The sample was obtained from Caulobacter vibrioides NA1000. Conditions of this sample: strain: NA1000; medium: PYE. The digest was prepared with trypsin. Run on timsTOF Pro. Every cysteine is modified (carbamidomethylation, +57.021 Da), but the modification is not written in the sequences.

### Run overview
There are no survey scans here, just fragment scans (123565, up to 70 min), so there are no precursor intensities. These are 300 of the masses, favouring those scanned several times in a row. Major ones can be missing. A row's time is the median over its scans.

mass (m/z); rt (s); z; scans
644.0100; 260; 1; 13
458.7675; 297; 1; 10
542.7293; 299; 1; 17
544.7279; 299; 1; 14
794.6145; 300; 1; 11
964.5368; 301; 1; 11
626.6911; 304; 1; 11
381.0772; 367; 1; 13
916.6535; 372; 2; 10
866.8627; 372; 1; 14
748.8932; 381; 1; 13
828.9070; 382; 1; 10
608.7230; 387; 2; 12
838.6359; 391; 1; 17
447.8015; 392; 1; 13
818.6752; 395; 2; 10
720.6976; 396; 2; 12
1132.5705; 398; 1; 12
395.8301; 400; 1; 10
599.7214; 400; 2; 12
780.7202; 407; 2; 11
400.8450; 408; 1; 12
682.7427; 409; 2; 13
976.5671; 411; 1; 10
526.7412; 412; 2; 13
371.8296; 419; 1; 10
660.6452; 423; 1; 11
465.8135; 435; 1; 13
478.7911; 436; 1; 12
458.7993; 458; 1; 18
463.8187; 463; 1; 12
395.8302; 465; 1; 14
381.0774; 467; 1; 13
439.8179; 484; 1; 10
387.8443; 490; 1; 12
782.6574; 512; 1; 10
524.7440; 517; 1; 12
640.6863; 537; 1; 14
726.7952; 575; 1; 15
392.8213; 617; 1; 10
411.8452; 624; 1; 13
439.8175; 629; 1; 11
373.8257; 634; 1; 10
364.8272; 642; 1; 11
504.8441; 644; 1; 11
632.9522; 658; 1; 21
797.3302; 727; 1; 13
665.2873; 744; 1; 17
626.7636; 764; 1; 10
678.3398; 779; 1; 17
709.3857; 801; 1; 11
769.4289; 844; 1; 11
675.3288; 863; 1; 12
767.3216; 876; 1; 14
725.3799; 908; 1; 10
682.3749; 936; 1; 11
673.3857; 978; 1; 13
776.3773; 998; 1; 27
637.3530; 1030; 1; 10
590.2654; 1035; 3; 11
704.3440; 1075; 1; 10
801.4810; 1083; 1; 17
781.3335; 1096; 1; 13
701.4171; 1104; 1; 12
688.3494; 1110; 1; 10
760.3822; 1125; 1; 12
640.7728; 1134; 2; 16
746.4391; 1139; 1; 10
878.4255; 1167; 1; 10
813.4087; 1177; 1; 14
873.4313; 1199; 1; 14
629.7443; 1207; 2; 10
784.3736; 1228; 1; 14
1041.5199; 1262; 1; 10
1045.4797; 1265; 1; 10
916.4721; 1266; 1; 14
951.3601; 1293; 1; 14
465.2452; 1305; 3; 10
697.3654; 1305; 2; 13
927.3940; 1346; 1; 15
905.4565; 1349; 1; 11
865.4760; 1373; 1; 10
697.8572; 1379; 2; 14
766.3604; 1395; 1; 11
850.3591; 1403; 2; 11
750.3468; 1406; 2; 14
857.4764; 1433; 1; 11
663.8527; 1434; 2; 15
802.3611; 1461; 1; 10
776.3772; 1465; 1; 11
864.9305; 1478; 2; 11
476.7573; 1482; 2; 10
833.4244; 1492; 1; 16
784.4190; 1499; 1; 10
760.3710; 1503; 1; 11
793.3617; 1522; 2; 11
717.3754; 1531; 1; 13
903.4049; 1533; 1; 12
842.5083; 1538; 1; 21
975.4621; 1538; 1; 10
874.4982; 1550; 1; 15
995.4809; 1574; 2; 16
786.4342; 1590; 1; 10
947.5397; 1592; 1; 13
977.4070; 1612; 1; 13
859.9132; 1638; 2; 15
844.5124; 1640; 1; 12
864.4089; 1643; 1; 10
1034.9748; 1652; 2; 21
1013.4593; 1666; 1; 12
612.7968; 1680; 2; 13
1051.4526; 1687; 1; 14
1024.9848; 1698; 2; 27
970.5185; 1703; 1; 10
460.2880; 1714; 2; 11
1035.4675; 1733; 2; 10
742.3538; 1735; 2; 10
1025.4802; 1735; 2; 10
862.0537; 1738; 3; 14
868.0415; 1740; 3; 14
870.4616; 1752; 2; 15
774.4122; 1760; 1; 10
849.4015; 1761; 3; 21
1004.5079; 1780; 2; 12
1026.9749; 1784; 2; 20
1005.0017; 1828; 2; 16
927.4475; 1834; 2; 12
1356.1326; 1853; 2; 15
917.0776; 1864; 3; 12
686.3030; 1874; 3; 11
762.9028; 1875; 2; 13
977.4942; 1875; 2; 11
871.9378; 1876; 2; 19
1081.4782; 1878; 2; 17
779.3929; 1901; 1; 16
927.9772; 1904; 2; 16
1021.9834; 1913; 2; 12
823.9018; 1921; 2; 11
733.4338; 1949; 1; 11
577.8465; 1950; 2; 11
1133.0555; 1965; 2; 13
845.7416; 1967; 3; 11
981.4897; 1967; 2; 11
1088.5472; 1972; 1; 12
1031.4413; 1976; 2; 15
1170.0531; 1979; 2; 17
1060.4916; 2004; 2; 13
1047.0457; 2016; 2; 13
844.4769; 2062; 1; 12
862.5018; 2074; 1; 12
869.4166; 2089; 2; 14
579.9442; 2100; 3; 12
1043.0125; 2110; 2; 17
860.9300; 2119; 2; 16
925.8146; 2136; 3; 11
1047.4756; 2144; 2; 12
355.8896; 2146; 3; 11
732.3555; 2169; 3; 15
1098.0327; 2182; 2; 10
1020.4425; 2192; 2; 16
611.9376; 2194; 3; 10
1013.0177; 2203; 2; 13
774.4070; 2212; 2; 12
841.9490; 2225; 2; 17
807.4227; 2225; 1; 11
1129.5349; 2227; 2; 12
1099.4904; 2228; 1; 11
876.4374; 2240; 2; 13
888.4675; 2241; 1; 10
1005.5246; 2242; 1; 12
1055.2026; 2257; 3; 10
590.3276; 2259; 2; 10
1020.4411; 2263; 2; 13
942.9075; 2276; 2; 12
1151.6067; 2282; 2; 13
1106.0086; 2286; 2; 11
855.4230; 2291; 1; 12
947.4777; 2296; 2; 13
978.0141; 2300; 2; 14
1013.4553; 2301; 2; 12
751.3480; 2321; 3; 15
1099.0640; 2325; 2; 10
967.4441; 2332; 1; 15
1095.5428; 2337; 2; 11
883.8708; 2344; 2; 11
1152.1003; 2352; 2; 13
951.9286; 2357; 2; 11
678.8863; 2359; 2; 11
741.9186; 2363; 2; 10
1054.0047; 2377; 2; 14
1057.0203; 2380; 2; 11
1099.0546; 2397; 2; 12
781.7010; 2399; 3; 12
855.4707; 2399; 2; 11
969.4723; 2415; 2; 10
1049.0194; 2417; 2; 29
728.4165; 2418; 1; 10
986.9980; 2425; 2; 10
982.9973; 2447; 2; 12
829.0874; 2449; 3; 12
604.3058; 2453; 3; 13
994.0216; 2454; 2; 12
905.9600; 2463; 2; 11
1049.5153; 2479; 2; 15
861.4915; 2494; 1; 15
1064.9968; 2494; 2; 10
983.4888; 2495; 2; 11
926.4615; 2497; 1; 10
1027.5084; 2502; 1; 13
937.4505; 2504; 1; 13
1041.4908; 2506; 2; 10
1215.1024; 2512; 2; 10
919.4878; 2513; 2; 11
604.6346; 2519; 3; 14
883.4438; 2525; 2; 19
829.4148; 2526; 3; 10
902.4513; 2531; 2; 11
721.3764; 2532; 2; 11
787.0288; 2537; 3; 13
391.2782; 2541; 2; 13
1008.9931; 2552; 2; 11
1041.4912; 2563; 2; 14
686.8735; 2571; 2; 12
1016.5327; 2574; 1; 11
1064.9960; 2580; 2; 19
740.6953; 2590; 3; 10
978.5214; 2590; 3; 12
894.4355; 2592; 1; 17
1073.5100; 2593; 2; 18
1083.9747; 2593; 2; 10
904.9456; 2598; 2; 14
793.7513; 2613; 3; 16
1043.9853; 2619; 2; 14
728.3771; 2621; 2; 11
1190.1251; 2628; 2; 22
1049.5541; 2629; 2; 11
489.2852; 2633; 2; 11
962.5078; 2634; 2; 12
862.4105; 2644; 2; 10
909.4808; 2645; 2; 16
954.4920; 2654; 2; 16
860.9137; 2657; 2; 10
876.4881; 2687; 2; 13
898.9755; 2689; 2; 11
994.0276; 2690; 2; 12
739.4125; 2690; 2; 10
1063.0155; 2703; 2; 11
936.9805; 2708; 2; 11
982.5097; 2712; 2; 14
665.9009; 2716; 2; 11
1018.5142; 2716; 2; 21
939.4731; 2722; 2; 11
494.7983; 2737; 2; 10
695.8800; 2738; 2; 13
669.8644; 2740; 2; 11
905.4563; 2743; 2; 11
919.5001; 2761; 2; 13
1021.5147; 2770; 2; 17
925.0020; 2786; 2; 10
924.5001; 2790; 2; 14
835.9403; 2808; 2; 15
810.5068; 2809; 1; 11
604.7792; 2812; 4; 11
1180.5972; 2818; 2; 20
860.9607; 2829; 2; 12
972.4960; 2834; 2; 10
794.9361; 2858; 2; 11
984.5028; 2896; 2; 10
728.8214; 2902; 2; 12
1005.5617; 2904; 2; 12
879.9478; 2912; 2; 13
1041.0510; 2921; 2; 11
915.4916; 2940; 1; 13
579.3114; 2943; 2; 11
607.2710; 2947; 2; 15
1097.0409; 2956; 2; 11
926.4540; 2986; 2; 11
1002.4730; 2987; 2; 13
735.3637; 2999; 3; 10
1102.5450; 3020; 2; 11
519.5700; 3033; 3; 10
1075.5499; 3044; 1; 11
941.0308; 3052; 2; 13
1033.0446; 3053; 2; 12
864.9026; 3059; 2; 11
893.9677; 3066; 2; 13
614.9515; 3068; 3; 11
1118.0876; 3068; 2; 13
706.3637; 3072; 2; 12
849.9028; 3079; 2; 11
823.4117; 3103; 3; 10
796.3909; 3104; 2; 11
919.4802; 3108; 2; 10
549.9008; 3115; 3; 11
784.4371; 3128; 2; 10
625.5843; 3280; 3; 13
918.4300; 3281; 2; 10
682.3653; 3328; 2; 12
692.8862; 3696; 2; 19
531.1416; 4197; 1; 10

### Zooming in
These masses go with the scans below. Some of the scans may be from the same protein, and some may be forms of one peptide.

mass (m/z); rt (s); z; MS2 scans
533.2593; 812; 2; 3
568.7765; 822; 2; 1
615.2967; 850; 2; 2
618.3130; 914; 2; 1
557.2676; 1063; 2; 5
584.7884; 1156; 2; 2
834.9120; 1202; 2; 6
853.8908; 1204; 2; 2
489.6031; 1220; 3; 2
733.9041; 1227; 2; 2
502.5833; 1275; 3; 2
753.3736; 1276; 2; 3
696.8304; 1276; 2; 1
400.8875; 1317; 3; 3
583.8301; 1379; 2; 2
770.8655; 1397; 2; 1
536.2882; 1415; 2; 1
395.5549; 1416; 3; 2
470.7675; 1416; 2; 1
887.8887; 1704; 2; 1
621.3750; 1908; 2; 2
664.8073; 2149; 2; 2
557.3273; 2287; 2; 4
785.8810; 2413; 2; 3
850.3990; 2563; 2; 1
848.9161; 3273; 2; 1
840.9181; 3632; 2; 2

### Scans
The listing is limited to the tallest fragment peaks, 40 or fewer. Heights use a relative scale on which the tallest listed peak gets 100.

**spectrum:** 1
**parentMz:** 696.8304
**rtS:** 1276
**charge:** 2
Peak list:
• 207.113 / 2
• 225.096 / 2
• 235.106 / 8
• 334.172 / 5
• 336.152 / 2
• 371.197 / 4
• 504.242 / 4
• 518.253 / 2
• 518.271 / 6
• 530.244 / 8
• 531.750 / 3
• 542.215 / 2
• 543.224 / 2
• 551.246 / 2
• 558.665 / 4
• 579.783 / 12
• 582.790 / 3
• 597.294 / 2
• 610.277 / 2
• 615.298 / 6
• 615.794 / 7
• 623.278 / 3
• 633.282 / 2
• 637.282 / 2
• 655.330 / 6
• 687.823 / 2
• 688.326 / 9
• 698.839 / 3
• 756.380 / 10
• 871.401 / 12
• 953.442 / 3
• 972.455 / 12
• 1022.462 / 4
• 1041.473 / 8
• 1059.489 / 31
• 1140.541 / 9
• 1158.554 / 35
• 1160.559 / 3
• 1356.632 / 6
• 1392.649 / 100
Ion assignments: parent = 1392.649, y10 = 1158.554, y9 = 1059.489, y7 = 871.401, y8 = 972.455, y10^2 = 579.783, y6 = 756.380, y10-18 = 1140.541, parent-17^2 = 688.326, b2 = 235.106, y9-18 = 1041.473, y9^2 = 530.244, y11^2 iso1 = 615.794, y4 = 518.271, y5 = 655.330, y11^2 = 615.298, b3 = 334.172, y3 = 371.197, b5-18 = 504.242, b9 = 1022.462, a2 = 207.113, parent-18^2 = 687.823, SH internal = 225.096, b6 = 637.282
Likeliest peptide: YAVSTDTHFSHK (high)
From: Alkyl hydroperoxide reductase C (CCNA_03012, A0A0H3CDP2)

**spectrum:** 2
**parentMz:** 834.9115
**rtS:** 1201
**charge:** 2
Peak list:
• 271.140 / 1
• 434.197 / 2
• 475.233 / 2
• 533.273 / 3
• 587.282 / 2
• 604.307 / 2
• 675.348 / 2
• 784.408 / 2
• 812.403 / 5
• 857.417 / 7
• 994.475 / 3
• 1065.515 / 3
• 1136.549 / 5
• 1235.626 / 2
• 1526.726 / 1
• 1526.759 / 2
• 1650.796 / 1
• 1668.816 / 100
Ion assignments: parent = 1668.816, y8 = 857.417, y11 = 1136.549, b8 = 812.403, y10 = 1065.515, b5 = 533.273, y9 = 994.475, b7 = 675.348, a8 = 784.408, b6 = 604.307, b4 = 434.197, b6-17 = 587.282, y12 = 1235.626, y4 = 475.233, y14 = 1526.726, b3 = 271.140
Likeliest peptide: AAQYVAAHPGEVCPAK (high)
From: Alkyl hydroperoxide reductase C (CCNA_03012, A0A0H3CDP2)

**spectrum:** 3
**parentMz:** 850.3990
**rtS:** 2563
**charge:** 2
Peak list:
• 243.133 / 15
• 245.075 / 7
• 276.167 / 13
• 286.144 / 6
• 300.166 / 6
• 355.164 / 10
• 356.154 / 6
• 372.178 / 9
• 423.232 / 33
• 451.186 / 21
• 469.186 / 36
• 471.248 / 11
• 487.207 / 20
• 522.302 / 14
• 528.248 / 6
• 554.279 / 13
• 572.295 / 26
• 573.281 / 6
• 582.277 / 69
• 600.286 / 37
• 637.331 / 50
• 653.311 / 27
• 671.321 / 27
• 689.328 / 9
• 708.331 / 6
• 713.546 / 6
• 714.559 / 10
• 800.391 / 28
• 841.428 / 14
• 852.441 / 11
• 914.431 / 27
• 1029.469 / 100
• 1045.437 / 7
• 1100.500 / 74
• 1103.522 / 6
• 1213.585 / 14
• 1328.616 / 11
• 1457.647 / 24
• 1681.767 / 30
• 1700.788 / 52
Ion assignments: y8 = 1029.469, y9 = 1100.500, b5-18 = 582.277, y5 = 637.331, b5 = 600.286, b4-18 = 469.186, y3 = 423.232, y6 = 800.391, b6 = 671.321, y7 = 914.431, b6-18 = 653.311, a5 = 572.295, y12 = 1457.647, b4 = 487.207, b2 = 243.133, y10 = 1213.585, y4 = 522.302, y2 = 276.167, y11 = 1328.616, b3 = 372.178, ED internal = 245.075, b9-18 = 1045.437
Likeliest peptide: ELEDLADNYDVFTR (high)
From: Alkyl hydroperoxide reductase C (CCNA_03012, A0A0H3CDP2)

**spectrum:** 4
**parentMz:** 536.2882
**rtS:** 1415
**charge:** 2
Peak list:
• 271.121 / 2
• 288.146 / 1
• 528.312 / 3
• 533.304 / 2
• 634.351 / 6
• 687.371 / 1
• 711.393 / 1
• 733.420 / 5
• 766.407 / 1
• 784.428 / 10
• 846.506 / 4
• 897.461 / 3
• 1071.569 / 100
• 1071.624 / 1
Ion assignments: parent = 1071.569, y8 = 784.428, b9 = 897.461, b2-17 = 271.121, b2 = 288.146, y7 = 687.371, y8-18 = 766.407, b7 = 711.393
Likeliest peptide: MRPGVGLADR (fairly high)
From: Alkyl hydroperoxide reductase C (CCNA_03012, A0A0H3CDP2)

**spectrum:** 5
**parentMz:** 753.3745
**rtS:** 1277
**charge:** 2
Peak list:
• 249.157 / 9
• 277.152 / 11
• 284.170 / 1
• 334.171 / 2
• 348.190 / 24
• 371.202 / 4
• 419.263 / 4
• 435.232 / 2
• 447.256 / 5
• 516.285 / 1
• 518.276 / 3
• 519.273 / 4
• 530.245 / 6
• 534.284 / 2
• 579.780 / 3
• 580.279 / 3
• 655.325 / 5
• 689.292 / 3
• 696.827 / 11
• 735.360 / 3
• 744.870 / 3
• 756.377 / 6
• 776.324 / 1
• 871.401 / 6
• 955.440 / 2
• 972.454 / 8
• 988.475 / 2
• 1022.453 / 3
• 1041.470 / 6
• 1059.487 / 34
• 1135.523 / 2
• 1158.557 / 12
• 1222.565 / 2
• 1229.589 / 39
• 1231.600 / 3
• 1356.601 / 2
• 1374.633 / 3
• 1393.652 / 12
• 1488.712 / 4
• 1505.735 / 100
Relative to scan 1, the neutral mass is about 113.09 Da heavier. The peaks in common include that scan's y5, y6, y7, y8, y9, y9^2, y10 and y10^2. Shifted by that mass: scan 1's b2 to 348.190 (b3 here), b3 to 447.256 (b4 here).
Ion assignments: parent = 1505.735, y11 = 1229.589, y9 = 1059.487, b3 = 348.190, y10 = 1158.557, y12^2 = 696.827, b2 = 277.152, a2 = 249.157, y8 = 972.454, y7 = 871.401, y9-18 = 1041.470, y9^2 = 530.245, y6 = 756.377, y5 = 655.325, b4 = 447.256, a4 = 419.263, y3 = 371.202, y10^2 iso1 = 580.279, y4 = 518.276, y12-18 = 1374.633, parent-17^2 = 744.870, y10^2 = 579.780, b9 = 988.475, b5 = 534.284, y8-17 = 955.440, b10 = 1135.523, b11 = 1222.565, y2 = 284.170, b5-18 = 516.285
Likeliest peptide: IYAVSTDTHFSHK (high)
From: Alkyl hydroperoxide reductase C (CCNA_03012, A0A0H3CDP2)

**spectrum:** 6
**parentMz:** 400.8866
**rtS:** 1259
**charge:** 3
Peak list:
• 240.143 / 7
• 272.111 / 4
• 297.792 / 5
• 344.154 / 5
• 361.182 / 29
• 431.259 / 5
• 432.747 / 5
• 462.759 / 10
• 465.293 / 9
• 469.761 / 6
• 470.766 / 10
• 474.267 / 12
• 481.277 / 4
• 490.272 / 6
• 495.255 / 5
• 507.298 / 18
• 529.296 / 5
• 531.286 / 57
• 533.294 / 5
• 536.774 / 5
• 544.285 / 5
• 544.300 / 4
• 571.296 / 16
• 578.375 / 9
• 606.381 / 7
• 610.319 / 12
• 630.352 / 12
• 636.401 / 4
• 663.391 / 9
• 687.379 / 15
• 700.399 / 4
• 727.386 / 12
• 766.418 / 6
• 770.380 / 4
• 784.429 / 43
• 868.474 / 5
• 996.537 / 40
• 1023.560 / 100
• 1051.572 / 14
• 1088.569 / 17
Ion assignments: y10-64 = 1023.560, y5 = 531.286, y8 = 784.429, y3 = 361.182, b5-64 = 507.298, b5 = 571.296, y7 = 687.379, b7 = 727.386, y4 = 474.267, y6 = 630.352, y9^2 = 470.766, b7-64 = 663.391, y8-18 = 766.418, y10^2 = 544.285, y3-17 = 344.154
Likeliest peptide: IM[Oxidation]RPGVGLADR (high)
From: Alkyl hydroperoxide reductase C (CCNA_03012, A0A0H3CDP2)

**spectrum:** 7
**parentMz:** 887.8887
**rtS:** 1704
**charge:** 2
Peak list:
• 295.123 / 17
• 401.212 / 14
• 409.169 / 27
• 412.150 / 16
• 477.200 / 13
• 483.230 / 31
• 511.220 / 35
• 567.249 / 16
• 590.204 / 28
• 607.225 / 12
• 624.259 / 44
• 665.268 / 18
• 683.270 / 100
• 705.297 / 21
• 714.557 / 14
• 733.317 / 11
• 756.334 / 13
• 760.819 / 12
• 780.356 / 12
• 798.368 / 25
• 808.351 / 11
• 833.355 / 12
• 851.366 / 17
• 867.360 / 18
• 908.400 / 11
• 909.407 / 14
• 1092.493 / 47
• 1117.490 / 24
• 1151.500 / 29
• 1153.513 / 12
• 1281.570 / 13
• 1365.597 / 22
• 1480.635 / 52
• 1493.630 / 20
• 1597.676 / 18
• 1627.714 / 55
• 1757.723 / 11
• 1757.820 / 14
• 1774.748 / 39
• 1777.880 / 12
Ion assignments: b6 = 683.270, b15 = 1627.714, b14 = 1480.635, y10 = 1092.493, y5 = 624.259, parent = 1774.748, b4 = 511.220, b11 = 1151.500, y3 = 409.169, y14-17 = 1493.630, b8 = 867.360, b6-18 = 665.268, y2 = 295.123, b3 = 412.150, y5-17 = 607.225, y8 = 908.400
Likeliest peptide: YTM[Oxidation]VGDPSGQVTNNFE (fairly high)
From: Alkyl hydroperoxide reductase C (CCNA_03012, A0A0H3CDP2)

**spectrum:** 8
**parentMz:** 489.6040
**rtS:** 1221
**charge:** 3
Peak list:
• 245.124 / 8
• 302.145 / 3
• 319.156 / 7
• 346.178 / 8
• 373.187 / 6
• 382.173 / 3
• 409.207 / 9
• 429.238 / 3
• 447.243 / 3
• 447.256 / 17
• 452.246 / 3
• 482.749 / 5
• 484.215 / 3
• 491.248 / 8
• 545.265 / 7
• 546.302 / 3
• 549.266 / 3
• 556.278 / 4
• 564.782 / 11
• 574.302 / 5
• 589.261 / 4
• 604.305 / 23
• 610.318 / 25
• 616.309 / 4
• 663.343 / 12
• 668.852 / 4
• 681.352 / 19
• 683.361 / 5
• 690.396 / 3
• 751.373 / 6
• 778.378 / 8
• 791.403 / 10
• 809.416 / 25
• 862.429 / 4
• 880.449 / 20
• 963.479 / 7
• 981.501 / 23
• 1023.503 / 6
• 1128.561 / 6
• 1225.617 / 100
Ion assignments: y11 = 1225.617, y5 = 610.318, y7 = 809.416, y9 = 981.501, y11-18^2 = 604.305, y8 = 880.449, y6 = 681.352, y4 = 447.256, y6-18 = 663.343, y10^2 = 564.782, y7-18 = 791.403, y11^3 = 409.207, y9^2 = 491.248, PFT internal = 346.178, y9-18 = 963.479, y3 = 319.156, y10 = 1128.561, y9-17^2 = 482.749, y10-17^2 = 556.278, PFTAQA internal = 616.309, y8-18 = 862.429, y12-17^2 = 668.852, y4-18 = 429.238
Likeliest peptide: IKPFTAQAYKDGK (high)
From: Alkyl hydroperoxide reductase C (CCNA_03012, A0A0H3CDP2)

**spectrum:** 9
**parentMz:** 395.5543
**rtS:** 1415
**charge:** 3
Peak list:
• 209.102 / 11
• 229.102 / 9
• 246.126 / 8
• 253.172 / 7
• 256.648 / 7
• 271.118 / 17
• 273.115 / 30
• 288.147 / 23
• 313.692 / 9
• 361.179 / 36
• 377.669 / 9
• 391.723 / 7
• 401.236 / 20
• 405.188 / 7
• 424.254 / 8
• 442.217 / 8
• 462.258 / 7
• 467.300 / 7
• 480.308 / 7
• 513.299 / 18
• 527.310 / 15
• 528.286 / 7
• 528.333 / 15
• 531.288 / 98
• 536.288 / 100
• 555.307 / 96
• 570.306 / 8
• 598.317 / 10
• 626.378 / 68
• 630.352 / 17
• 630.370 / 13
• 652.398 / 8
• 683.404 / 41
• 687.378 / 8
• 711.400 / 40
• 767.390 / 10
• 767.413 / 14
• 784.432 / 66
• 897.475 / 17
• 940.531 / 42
Compared with scan 6, the neutral mass is about 16.00 Da lighter. Recurring here: scan 6's y3, y5, y6, y7 and y8. Shifted by that mass, divided by the ion's charge: scan 6's b5 to 555.307, b7 to 711.400, y10^2 to 536.288.
Ion assignments: y10^2 = 536.288, y5 = 531.288, b5 = 555.307, y8 = 784.432, y9 = 940.531, a7 = 683.404, b7 = 711.400, y3 = 361.179, y2-17 = 273.115, MR internal = 288.147, b3 = 401.236, y6 = 630.352, a5 = 527.310, y8-17 = 767.413, PGVGL internal = 424.254, y7 = 687.378, y9-17^2 = 462.258
Likeliest peptide: IMRPGVGLADR (high)
From: Alkyl hydroperoxide reductase C (CCNA_03012, A0A0H3CDP2)

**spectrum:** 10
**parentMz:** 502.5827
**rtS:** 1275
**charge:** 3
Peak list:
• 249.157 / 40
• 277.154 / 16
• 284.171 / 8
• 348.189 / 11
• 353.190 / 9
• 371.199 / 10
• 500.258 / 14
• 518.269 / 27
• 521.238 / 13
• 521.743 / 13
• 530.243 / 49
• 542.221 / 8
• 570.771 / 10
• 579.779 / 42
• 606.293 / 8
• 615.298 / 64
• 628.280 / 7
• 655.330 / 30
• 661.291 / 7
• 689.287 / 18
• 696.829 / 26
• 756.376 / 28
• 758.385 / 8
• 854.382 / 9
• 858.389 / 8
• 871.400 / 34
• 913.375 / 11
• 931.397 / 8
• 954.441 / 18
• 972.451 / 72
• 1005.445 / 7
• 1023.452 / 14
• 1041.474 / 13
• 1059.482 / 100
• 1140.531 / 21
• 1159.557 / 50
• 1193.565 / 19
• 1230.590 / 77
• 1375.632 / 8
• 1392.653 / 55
The same neutral mass as scan 5, in a different charge state and at about the same time. Shared peaks include that scan's y5, y6, y7, y8, y9, y9^2, y10^2 and y12^2.
Ion assignments: y9 = 1059.482, y8 = 972.451, y11^2 = 615.298, y12 = 1392.653, y9^2 = 530.243, y10^2 = 579.779, a2 = 249.157, y7 = 871.400, y5 = 655.330, y6 = 756.376, y4 = 518.269, y12^2 = 696.829, y10-18 = 1140.531, y8-18 = 954.441, b2 = 277.154, y4-18 = 500.258, y9-18^2 iso1 = 521.743, y9-18 = 1041.474, y9-18^2 = 521.238, b3 = 348.189, y3 = 371.199, y10-18^2 = 570.771, y3-18 = 353.190, y7-17 = 854.382, y12-17 = 1375.632, y2 = 284.171, y11-18^2 = 606.293
Likeliest peptide: IYAVSTDTHFSHK (high)
From: Alkyl hydroperoxide reductase C (CCNA_03012, A0A0H3CDP2)

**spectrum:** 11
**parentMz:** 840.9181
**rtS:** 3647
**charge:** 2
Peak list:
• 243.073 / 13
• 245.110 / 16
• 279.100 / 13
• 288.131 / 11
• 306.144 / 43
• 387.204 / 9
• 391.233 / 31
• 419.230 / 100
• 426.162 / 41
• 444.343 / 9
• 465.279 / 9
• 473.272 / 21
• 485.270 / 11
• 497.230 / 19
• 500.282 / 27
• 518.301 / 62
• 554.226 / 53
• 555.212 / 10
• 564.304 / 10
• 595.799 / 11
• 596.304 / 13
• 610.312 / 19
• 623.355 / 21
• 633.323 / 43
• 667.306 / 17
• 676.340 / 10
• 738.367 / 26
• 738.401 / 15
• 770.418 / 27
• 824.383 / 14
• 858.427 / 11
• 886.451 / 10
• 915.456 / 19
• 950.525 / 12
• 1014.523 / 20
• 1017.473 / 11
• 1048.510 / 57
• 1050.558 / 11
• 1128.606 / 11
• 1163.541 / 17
Ion assignments: b4 = 419.230, b5 = 518.301, y9 = 1048.510, y4 = 554.226, b6 = 633.323, b3 = 306.144, a4 = 391.233, b5-18 = 500.282, b10 = 1014.523, b9 = 915.456, y10 = 1163.541, y5 = 667.306, y2 = 279.100, b3-18 = 288.131, b8 = 858.427
Likeliest peptide: GTFLVDPQGVIQFME (high)
From: Alkyl hydroperoxide reductase C (CCNA_03012, A0A0H3CDP2)

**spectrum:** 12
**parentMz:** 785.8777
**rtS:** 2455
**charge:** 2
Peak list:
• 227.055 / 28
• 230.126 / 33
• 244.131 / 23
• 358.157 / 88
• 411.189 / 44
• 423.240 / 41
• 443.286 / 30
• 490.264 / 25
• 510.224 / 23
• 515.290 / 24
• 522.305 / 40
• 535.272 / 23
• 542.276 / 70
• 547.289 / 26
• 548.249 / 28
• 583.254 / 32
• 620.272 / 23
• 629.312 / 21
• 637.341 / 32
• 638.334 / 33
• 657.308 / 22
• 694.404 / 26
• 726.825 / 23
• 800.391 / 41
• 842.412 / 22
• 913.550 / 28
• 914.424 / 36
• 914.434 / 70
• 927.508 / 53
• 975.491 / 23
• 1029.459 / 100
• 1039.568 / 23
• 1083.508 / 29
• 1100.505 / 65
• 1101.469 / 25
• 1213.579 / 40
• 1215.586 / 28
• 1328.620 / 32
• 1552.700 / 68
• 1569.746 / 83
Against scan 3, the neutral mass is about 129.04 Da lighter. Shared peaks include scan 3's y4, y5, y6, y7, y8, y9, y10 and y11. Shifted by that mass: that scan's b4 to 358.157 (b3 here), b6 to 542.276 (b5 here).
Ion assignments: y8 = 1029.459, b3 = 358.157, y7 = 914.434, b5 = 542.276, y9 = 1100.505, y3 = 423.240, y6 = 800.391, y4 = 522.305, y10 = 1213.579, y11 = 1328.620, y5 = 637.341, b6 = 657.308, a6 = 629.312
Likeliest peptide: LEDLADNYDVFTR (fairly high)
From: Alkyl hydroperoxide reductase C (CCNA_03012, A0A0H3CDP2)

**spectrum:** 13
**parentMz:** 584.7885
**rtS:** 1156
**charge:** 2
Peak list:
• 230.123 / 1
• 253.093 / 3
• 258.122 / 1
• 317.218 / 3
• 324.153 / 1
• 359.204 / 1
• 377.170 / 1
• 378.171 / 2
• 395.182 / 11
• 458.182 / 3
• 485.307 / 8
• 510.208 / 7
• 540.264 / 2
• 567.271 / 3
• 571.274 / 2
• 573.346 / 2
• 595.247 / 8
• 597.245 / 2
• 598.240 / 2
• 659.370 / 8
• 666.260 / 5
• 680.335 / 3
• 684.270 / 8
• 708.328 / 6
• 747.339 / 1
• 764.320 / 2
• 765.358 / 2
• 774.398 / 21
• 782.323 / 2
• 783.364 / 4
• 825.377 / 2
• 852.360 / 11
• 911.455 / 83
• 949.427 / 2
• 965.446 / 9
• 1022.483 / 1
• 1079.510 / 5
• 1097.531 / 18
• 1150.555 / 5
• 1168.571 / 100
Ion assignments: parent = 1168.571, y9 = 911.455, y8 = 774.398, y10 = 1097.531, b8 = 852.360, b3 = 395.182, b9 = 965.446, b6 = 684.270, y7 = 659.370, y5 = 485.307, b4 = 510.208, b6-18 = 666.260, HD internal = 253.093, y3 = 317.218, y10-18^2 = 540.264, b5 = 597.245, b3-18 = 377.170, b2 = 258.122
Likeliest peptide: AWHDSSPAIGK (high)
From: Alkyl hydroperoxide reductase C (CCNA_03012, A0A0H3CDP2)

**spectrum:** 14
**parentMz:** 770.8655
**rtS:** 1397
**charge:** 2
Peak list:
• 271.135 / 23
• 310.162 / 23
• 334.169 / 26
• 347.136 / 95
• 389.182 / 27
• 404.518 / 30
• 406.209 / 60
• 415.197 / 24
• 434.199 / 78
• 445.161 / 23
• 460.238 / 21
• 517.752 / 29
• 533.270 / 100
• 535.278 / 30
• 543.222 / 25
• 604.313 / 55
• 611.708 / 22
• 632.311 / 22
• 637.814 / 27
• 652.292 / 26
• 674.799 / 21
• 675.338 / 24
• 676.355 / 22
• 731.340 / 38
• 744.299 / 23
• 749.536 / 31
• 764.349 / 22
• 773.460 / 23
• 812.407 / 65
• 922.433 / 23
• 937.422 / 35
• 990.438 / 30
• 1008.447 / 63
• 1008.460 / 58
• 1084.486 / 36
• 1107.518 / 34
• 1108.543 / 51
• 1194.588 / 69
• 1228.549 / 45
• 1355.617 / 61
Relative to scan 2, this peptide measures about 128.09 Da lighter. The peaks in common include that scan's b4, b5, b6, b7 and b8. Moved by the same mass: that scan's y4 to 347.136 (y3 here), y10 to 937.422 (y9 here), y11 to 1008.460 (y10 here), y12 to 1107.518 (y11 here).
Ion assignments: b5 = 533.270, y3 = 347.136, b4 = 434.199, b12 = 1194.588, b8 = 812.407, a4 = 406.209, y10 = 1008.460, b6 = 604.313, y9 = 937.422, y11 = 1107.518, y10-18 = 990.438, PGEVC internal = 543.222, b7 = 675.338
Likeliest peptide: AAQYVAAHPGEVCPA (fairly high)
From: Alkyl hydroperoxide reductase C (CCNA_03012, A0A0H3CDP2)

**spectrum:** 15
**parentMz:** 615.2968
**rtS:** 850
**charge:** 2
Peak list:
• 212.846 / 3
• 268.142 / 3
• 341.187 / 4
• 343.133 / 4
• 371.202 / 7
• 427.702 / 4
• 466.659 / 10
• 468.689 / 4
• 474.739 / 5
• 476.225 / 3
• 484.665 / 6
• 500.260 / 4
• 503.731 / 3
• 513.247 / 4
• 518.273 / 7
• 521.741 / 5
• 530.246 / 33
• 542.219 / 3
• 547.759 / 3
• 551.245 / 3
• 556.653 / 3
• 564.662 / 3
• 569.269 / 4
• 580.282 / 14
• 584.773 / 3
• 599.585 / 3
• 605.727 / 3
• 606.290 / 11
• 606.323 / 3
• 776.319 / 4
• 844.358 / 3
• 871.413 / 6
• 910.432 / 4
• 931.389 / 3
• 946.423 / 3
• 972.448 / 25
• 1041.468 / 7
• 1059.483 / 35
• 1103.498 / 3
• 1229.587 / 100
Against scan 1, the neutral mass is about 163.07 Da lighter. The peaks in common include that scan's y3, y4, y7, y8, y9 and y9^2.
Ion assignments: parent = 1229.587, y9 = 1059.483, y9^2 = 530.246, y8 = 972.448, parent-18^2 = 606.290, y4 = 518.273, y9-18 = 1041.468, y3 = 371.202, y7 = 871.413, y9-17^2 = 521.741, y4-18 = 500.260, b4-18 = 341.187, b9 = 946.423
Likeliest peptide: AVSTDTHFSHK (high)
From: Alkyl hydroperoxide reductase C (CCNA_03012, A0A0H3CDP2)

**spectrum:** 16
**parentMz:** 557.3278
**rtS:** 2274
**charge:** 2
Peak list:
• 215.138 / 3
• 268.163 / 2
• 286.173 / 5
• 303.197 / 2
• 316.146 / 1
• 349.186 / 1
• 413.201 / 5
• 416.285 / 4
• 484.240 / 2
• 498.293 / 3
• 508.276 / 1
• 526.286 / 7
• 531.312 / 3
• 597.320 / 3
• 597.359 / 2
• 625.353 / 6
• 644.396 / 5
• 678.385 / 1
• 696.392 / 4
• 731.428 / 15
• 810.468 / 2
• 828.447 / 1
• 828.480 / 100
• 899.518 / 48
Ion assignments: y8 = 828.480, y9 = 899.518, y7 = 731.428, PSLDL internal = 526.286, PSLDLV internal = 625.353, PSLD internal = 413.201, y6 = 644.396, b3 = 286.173, y4 = 416.285, b2 = 215.138, y5 = 531.312, y10-17^2 = 498.293, y8-18 = 810.468, b3-18 = 268.163
Likeliest peptide: TLAPSLDLVGK (high)
From: Alkyl hydroperoxide reductase C (CCNA_03012, A0A0H3CDP2)

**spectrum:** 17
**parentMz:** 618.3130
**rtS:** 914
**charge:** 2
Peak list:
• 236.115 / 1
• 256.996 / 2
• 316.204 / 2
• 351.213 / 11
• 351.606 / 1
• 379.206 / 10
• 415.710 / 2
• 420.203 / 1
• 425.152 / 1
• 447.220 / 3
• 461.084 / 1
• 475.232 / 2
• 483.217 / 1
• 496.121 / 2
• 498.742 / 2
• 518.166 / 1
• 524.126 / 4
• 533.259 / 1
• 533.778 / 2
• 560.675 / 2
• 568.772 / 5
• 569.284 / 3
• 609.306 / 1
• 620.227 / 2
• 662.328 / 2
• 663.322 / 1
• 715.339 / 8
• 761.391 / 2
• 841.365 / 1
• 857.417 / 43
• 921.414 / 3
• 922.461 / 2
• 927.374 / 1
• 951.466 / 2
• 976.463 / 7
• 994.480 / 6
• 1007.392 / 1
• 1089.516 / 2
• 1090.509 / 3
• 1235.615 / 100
Compared with scan 2, this peptide measures about 433.20 Da lighter. The peaks in common include that scan's y4, y8 and y9. Shifted by that mass: scan 2's b8 to 379.206 (b4 here).
Ion assignments: parent = 1235.615, y8 = 857.417, a4 = 351.213, b4 = 379.206, y9-18 = 976.463, y9 = 994.480, y11^2 = 568.772, b9 = 921.414, b8 = 761.391, y4 = 475.232, b7 = 662.328, b11 = 1089.516, y8-18^2 = 420.203, parent-18^2 = 609.306, y10^2 = 533.259
Likeliest peptide: VAAHPGEVCPAK (high)
From: Alkyl hydroperoxide reductase C (CCNA_03012, A0A0H3CDP2)

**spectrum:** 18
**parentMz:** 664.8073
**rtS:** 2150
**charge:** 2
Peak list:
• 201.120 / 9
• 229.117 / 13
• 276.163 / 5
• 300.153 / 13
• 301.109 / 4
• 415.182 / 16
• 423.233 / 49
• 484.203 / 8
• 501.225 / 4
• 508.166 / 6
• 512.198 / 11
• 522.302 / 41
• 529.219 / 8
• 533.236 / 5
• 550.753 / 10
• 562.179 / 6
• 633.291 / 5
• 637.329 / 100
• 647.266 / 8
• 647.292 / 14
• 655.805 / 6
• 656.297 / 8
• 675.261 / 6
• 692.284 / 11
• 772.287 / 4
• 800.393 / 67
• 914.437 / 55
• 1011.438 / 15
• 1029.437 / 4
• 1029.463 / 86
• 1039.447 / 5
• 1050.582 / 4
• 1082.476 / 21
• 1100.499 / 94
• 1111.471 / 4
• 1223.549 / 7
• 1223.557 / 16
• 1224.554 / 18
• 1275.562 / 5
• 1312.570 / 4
Against scan 12, the neutral mass is about 242.14 Da lighter. Shared peaks include that scan's y3, y4, y5, y6, y7, y8 and y9.
Ion assignments: y5 = 637.329, y9 = 1100.499, y8 = 1029.463, y6 = 800.393, y7 = 914.437, y3 = 423.233, y4 = 522.302, y9-18 = 1082.476, b4 = 415.182, y8-18 = 1011.438, b2 = 229.117, b3 = 300.153, b6 = 692.284, b5-17 = 512.198, y9^2 = 550.753, a2 = 201.120, b5 = 529.219, parent-17^2 = 656.297, parent-18^2 = 655.805, DNYD internal = 508.166, b6-17 = 675.261, y2 = 276.163, a5 = 501.225
Likeliest peptide: DLADNYDVFTR (high)
From: Alkyl hydroperoxide reductase C (CCNA_03012, A0A0H3CDP2)

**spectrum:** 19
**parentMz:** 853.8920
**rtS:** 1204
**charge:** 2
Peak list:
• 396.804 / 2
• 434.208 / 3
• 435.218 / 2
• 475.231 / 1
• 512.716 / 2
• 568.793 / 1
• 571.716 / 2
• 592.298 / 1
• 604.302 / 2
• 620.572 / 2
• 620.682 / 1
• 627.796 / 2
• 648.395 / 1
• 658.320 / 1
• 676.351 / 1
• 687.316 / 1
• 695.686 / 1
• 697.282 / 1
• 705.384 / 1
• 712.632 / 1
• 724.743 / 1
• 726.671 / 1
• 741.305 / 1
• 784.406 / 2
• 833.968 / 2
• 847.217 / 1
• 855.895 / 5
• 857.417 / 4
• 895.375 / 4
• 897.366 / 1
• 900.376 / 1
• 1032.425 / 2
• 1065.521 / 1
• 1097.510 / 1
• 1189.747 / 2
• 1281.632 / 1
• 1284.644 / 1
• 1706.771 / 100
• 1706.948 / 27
Ion assignments: parent = 1706.771, y8 = 895.375, b4 = 434.208, y9 = 1032.425, b6 = 604.302, b7-17 = 658.320, y4 = 475.231, y6 = 741.305
Likeliest peptide: AAQYVAAHPGEVCPAK + a potassium ion in place of a proton (+37.956 Da) (site open) (low)
From: Alkyl hydroperoxide reductase C (CCNA_03012, A0A0H3CDP2), if the peptide is right

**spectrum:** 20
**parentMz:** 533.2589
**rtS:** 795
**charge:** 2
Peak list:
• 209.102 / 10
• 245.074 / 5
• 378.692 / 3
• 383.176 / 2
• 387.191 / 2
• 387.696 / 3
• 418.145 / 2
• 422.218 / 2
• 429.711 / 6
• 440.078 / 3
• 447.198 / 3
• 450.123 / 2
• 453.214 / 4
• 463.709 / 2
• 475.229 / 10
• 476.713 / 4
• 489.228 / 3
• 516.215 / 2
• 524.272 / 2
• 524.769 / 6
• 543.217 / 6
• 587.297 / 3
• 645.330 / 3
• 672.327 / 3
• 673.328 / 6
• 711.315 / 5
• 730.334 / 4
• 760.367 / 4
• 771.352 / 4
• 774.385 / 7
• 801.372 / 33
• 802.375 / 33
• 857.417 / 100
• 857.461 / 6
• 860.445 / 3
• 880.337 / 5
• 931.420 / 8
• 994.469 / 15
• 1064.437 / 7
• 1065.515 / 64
Compared with scan 17, the neutral mass is about 170.11 Da lighter. Recurring here: scan 17's y4, y8 and y9. Moved by the same mass: that scan's b4 to 209.102 (b2 here).
Ion assignments: y8 = 857.417, y9 = 994.469, y4 = 475.229, b2 = 209.102, PGEVC internal = 543.217, y7 = 760.367, y9-17^2 = 489.228
Likeliest peptide: AHPGEVCPAK (low)
From: Alkyl hydroperoxide reductase C (CCNA_03012, A0A0H3CDP2), if the peptide is right

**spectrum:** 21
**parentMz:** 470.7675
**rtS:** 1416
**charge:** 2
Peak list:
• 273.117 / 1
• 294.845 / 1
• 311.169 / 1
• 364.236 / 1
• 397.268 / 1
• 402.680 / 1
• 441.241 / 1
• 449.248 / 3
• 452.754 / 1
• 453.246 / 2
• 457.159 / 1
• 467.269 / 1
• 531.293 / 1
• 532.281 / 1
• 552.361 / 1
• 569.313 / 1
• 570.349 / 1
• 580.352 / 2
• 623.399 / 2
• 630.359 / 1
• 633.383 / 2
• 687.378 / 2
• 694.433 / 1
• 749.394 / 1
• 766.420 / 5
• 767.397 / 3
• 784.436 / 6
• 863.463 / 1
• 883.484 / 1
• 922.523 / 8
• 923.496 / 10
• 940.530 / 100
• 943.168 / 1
Relative to scan 4, this peptide measures about 131.04 Da lighter. Recurring here: that scan's y7 and y8. Shifted by that mass: that scan's b7 to 580.352 (b6 here), b9 to 766.420 (b8 here).
Ion assignments: parent = 940.530, y8 = 784.436, b8 = 766.420, y8-17 = 767.397, b6 = 580.352, y7 = 687.378, b7-18 = 633.383, y2-17 = 273.117, b5 = 467.269, b8-17 = 749.394, a6 = 552.361, y6 = 630.359, y5 = 531.293
Likeliest peptide: RPGVGLADR (high)
From: Alkyl hydroperoxide reductase C (CCNA_03012, A0A0H3CDP2)

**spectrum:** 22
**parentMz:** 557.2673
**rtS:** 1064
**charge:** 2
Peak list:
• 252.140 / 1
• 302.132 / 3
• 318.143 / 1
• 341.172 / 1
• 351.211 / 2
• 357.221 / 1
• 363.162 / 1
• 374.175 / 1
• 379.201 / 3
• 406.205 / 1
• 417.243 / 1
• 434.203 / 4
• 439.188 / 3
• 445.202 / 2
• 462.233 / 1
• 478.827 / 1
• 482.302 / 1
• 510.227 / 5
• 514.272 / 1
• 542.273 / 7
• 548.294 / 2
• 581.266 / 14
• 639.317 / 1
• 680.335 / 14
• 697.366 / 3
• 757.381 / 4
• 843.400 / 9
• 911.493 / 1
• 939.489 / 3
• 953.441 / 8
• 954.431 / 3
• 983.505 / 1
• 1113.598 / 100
Relative to scan 14, this peptide measures about 427.20 Da lighter. The peaks in common include that scan's b4. Moved by the same mass: scan 14's y9 to 510.227 (y5 here), y10 to 581.266 (y6 here), y11 to 680.335 (y7 here).
Ion assignments: y7 = 680.335, y6 = 581.266, y8 = 843.400, y9-18 = 953.441, y5 = 510.227, b4 = 434.203, y9-17 = 954.431, y4 = 439.188, y3 = 302.132, AQYV internal = 462.233, a4 = 406.205
Likeliest peptide: AAQYVAAHPGE (high)
From: Alkyl hydroperoxide reductase C (CCNA_03012, A0A0H3CDP2)

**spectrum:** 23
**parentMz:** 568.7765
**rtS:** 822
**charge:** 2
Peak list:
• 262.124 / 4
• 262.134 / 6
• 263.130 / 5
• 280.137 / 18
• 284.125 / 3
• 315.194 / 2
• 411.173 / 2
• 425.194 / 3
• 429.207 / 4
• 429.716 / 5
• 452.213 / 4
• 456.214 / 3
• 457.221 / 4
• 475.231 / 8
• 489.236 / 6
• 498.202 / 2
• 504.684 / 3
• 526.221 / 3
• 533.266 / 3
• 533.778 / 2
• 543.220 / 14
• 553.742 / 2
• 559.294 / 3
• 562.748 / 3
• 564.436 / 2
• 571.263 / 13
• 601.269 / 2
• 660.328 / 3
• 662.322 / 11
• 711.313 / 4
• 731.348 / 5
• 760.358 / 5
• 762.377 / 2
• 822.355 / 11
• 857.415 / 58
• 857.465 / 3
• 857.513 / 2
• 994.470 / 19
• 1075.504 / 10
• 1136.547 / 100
Relative to scan 17, this peptide measures about 99.07 Da lighter. Recurring here: that scan's y4, y8, y9 and y10^2. Moved by the same mass: that scan's b4 to 280.137 (b3 here), b8 to 662.322 (b7 here), b9 to 822.355 (b8 here).
Ion assignments: parent = 1136.547, y8 = 857.415, y9 = 994.470, b3 = 280.137, PGEVC internal = 543.220, b8 = 822.355, b7 = 662.322, y4 = 475.231, y9-17^2 = 489.236, b3-18 = 262.134, y7 = 760.358, y8^2 = 429.207, y4-18 = 457.221, y10^2 = 533.266
Likeliest peptide: AAHPGEVCPAK (high)
From: Alkyl hydroperoxide reductase C (CCNA_03012, A0A0H3CDP2)

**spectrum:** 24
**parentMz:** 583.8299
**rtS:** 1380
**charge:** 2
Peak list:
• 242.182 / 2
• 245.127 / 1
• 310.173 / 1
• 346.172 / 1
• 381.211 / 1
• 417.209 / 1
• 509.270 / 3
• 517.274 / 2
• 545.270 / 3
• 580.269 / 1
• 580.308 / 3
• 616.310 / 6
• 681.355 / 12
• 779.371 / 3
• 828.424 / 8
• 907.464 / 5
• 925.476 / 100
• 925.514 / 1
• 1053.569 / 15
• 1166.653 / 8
Against scan 8, the neutral mass is about 300.14 Da lighter. Shifted by that mass: that scan's y5 to 310.173 (y2 here), y6 to 381.211 (y3 here), y7 to 509.270 (y4 here), y8 to 580.308 (y5 here), y9 to 681.355 (y6 here).
Ion assignments: y8 = 925.476, y9 = 1053.569, y6 = 681.355, y7 = 828.424, parent = 1166.653, PFTAQA internal = 616.310, y8-18 = 907.464, PFTAQ internal = 545.270, y5 = 580.308, y4 = 509.270, b2 = 242.182, y3 = 381.211, PFT internal = 346.172, PFTA internal = 417.209, PF internal = 245.127, y2 = 310.173
Likeliest peptide: IKPFTAQAYK (high)
From: Alkyl hydroperoxide reductase C (CCNA_03012, A0A0H3CDP2)

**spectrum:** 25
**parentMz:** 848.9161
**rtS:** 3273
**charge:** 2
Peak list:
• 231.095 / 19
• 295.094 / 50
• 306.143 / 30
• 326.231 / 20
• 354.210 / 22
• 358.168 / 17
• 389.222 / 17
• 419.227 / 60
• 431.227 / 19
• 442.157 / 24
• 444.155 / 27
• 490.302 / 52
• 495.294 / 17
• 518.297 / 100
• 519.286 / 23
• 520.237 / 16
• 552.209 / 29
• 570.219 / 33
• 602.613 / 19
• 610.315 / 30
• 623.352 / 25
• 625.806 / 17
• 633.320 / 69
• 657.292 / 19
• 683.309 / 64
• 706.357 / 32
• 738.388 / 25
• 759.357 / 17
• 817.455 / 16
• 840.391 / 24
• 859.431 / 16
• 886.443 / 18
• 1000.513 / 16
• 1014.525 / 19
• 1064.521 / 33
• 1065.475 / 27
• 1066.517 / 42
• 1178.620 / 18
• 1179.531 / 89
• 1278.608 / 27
Relative to scan 11, the neutral mass is about 16.00 Da heavier. Shared peaks include scan 11's b3, b4, b5, b6 and b10. Moved by the same mass: scan 11's y2 to 295.094, y4 to 570.219, y5 to 683.309, y9 to 1064.521, y10 to 1179.531.
Ion assignments: b5 = 518.297, y10 = 1179.531, b6 = 633.320, y5 = 683.309, b4 = 419.227, a5 = 490.302, y2 = 295.094, y4 = 570.219, y9 = 1064.521, b3 = 306.143, y4-18 = 552.209, y11 = 1278.608, PQGVIQ internal = 623.352, parent-17^2 = 840.391, y3 = 442.157, y2-64 = 231.095, b10 = 1014.525, PQGVI internal = 495.294, y9-64 = 1000.513
Likeliest peptide: GTFLVDPQGVIQFM[Oxidation]E (high)
From: Alkyl hydroperoxide reductase C (CCNA_03012, A0A0H3CDP2)

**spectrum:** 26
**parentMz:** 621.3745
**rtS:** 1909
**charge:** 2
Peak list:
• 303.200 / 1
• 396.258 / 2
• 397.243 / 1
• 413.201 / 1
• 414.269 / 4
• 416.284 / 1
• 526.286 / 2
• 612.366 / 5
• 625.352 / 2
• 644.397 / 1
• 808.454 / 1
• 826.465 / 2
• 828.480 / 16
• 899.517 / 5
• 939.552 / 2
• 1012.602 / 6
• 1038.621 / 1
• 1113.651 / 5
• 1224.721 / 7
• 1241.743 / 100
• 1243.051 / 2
Relative to scan 16, this peptide measures about 128.09 Da heavier. The peaks in common include that scan's y4, y6, y8 and y9. Moved by the same mass: scan 16's b3 to 414.269 (b4 here).
Ion assignments: parent = 1241.743, y8 = 828.480, y10 = 1012.602, y9 = 899.517, y11 = 1113.651, parent-18^2 = 612.366, b4 = 414.269, PSLDL internal = 526.286, b8 = 826.465, b9 = 939.552, PSLDLV internal = 625.352, b4-18 = 396.258, y4 = 416.284, PSLD internal = 413.201, b10 = 1038.621, b4-17 = 397.243, b8-18 = 808.454, y3 = 303.200, y6 = 644.397
Likeliest peptide: KTLAPSLDLVGK (high)
From: Alkyl hydroperoxide reductase C (CCNA_03012, A0A0H3CDP2)

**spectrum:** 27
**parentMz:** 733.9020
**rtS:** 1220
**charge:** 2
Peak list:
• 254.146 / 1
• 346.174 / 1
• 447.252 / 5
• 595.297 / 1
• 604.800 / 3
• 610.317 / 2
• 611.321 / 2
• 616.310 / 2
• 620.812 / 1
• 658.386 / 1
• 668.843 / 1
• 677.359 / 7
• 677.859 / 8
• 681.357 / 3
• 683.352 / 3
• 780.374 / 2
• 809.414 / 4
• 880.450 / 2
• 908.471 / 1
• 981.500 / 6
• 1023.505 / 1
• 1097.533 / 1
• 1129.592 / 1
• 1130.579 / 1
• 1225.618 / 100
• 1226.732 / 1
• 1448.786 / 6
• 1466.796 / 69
The same neutral mass as scan 8, at another charge and at about the same time. The peaks in common include that scan's y4, y5, y6, y7, y8, y9 and y11.
Ion assignments: y11 = 1225.618, parent = 1466.796, y12^2 iso1 = 677.859, y12^2 = 677.359, y9 = 981.500, y4 = 447.252, y7 = 809.414, y6 = 681.357, y11-17^2 = 604.800, y8 = 880.450, y5 = 610.317, PFTAQA internal = 616.310, b6 = 658.386, PFT internal = 346.174, y12-17^2 = 668.843
Likeliest peptide: IKPFTAQAYKDGK (high)
From: Alkyl hydroperoxide reductase C (CCNA_03012, A0A0H3CDP2)

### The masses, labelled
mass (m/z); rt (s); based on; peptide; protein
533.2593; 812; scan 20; AHPGEVCPAK (uncertain); Alkyl hydroperoxide reductase C (A0A0H3CDP2), if the peptide is right
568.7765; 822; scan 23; AAHPGEVCPAK; Alkyl hydroperoxide reductase C (A0A0H3CDP2)
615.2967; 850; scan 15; AVSTDTHFSHK; Alkyl hydroperoxide reductase C (A0A0H3CDP2)
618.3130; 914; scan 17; VAAHPGEVCPAK; Alkyl hydroperoxide reductase C (A0A0H3CDP2)
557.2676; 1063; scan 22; AAQYVAAHPGE; Alkyl hydroperoxide reductase C (A0A0H3CDP2)
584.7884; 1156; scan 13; AWHDSSPAIGK; Alkyl hydroperoxide reductase C (A0A0H3CDP2)
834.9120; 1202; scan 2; AAQYVAAHPGEVCPAK; Alkyl hydroperoxide reductase C (A0A0H3CDP2)
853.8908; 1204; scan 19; AAQYVAAHPGEVCPAK + a potassium ion in place of a proton (+37.956 Da) (site open) (only a guess); Alkyl hydroperoxide reductase C (A0A0H3CDP2), if the peptide is right
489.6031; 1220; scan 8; IKPFTAQAYKDGK; Alkyl hydroperoxide reductase C (A0A0H3CDP2)
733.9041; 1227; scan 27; IKPFTAQAYKDGK; Alkyl hydroperoxide reductase C (A0A0H3CDP2)
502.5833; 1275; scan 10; IYAVSTDTHFSHK; Alkyl hydroperoxide reductase C (A0A0H3CDP2)
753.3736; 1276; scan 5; IYAVSTDTHFSHK; Alkyl hydroperoxide reductase C (A0A0H3CDP2)
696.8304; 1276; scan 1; YAVSTDTHFSHK; Alkyl hydroperoxide reductase C (A0A0H3CDP2)
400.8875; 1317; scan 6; IM[Oxidation]RPGVGLADR; Alkyl hydroperoxide reductase C (A0A0H3CDP2)
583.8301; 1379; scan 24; IKPFTAQAYK; Alkyl hydroperoxide reductase C (A0A0H3CDP2)
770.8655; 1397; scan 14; AAQYVAAHPGEVCPA; Alkyl hydroperoxide reductase C (A0A0H3CDP2)
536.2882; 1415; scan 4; MRPGVGLADR; Alkyl hydroperoxide reductase C (A0A0H3CDP2)
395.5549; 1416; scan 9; IMRPGVGLADR; Alkyl hydroperoxide reductase C (A0A0H3CDP2)
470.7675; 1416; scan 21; RPGVGLADR; Alkyl hydroperoxide reductase C (A0A0H3CDP2)
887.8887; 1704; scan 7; YTM[Oxidation]VGDPSGQVTNNFE; Alkyl hydroperoxide reductase C (A0A0H3CDP2)
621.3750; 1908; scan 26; KTLAPSLDLVGK; Alkyl hydroperoxide reductase C (A0A0H3CDP2)
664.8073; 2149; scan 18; DLADNYDVFTR; Alkyl hydroperoxide reductase C (A0A0H3CDP2)
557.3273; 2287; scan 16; TLAPSLDLVGK; Alkyl hydroperoxide reductase C (A0A0H3CDP2)
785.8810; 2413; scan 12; LEDLADNYDVFTR; Alkyl hydroperoxide reductase C (A0A0H3CDP2)
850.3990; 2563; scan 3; ELEDLADNYDVFTR; Alkyl hydroperoxide reductase C (A0A0H3CDP2)
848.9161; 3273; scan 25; GTFLVDPQGVIQFM[Oxidation]E; Alkyl hydroperoxide reductase C (A0A0H3CDP2)
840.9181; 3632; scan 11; GTFLVDPQGVIQFME; Alkyl hydroperoxide reductase C (A0A0H3CDP2)

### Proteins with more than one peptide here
- Scans 1, 2, 3, 4, 5, 6, 7, 8, 9, 10, 11, 12, 13, 14, 15, 16, 17, 18, 21, 22, 23, 24, 25, 26 and 27: 21 peptides of Alkyl hydroperoxide reductase C (CCNA_03012, A0A0H3CDP2). These scans cover residues 8-20, 50-63, 68-91, 94-135, 154-169 and 175-186 of its 187 residues. Scans 19 and 20 may belong here too.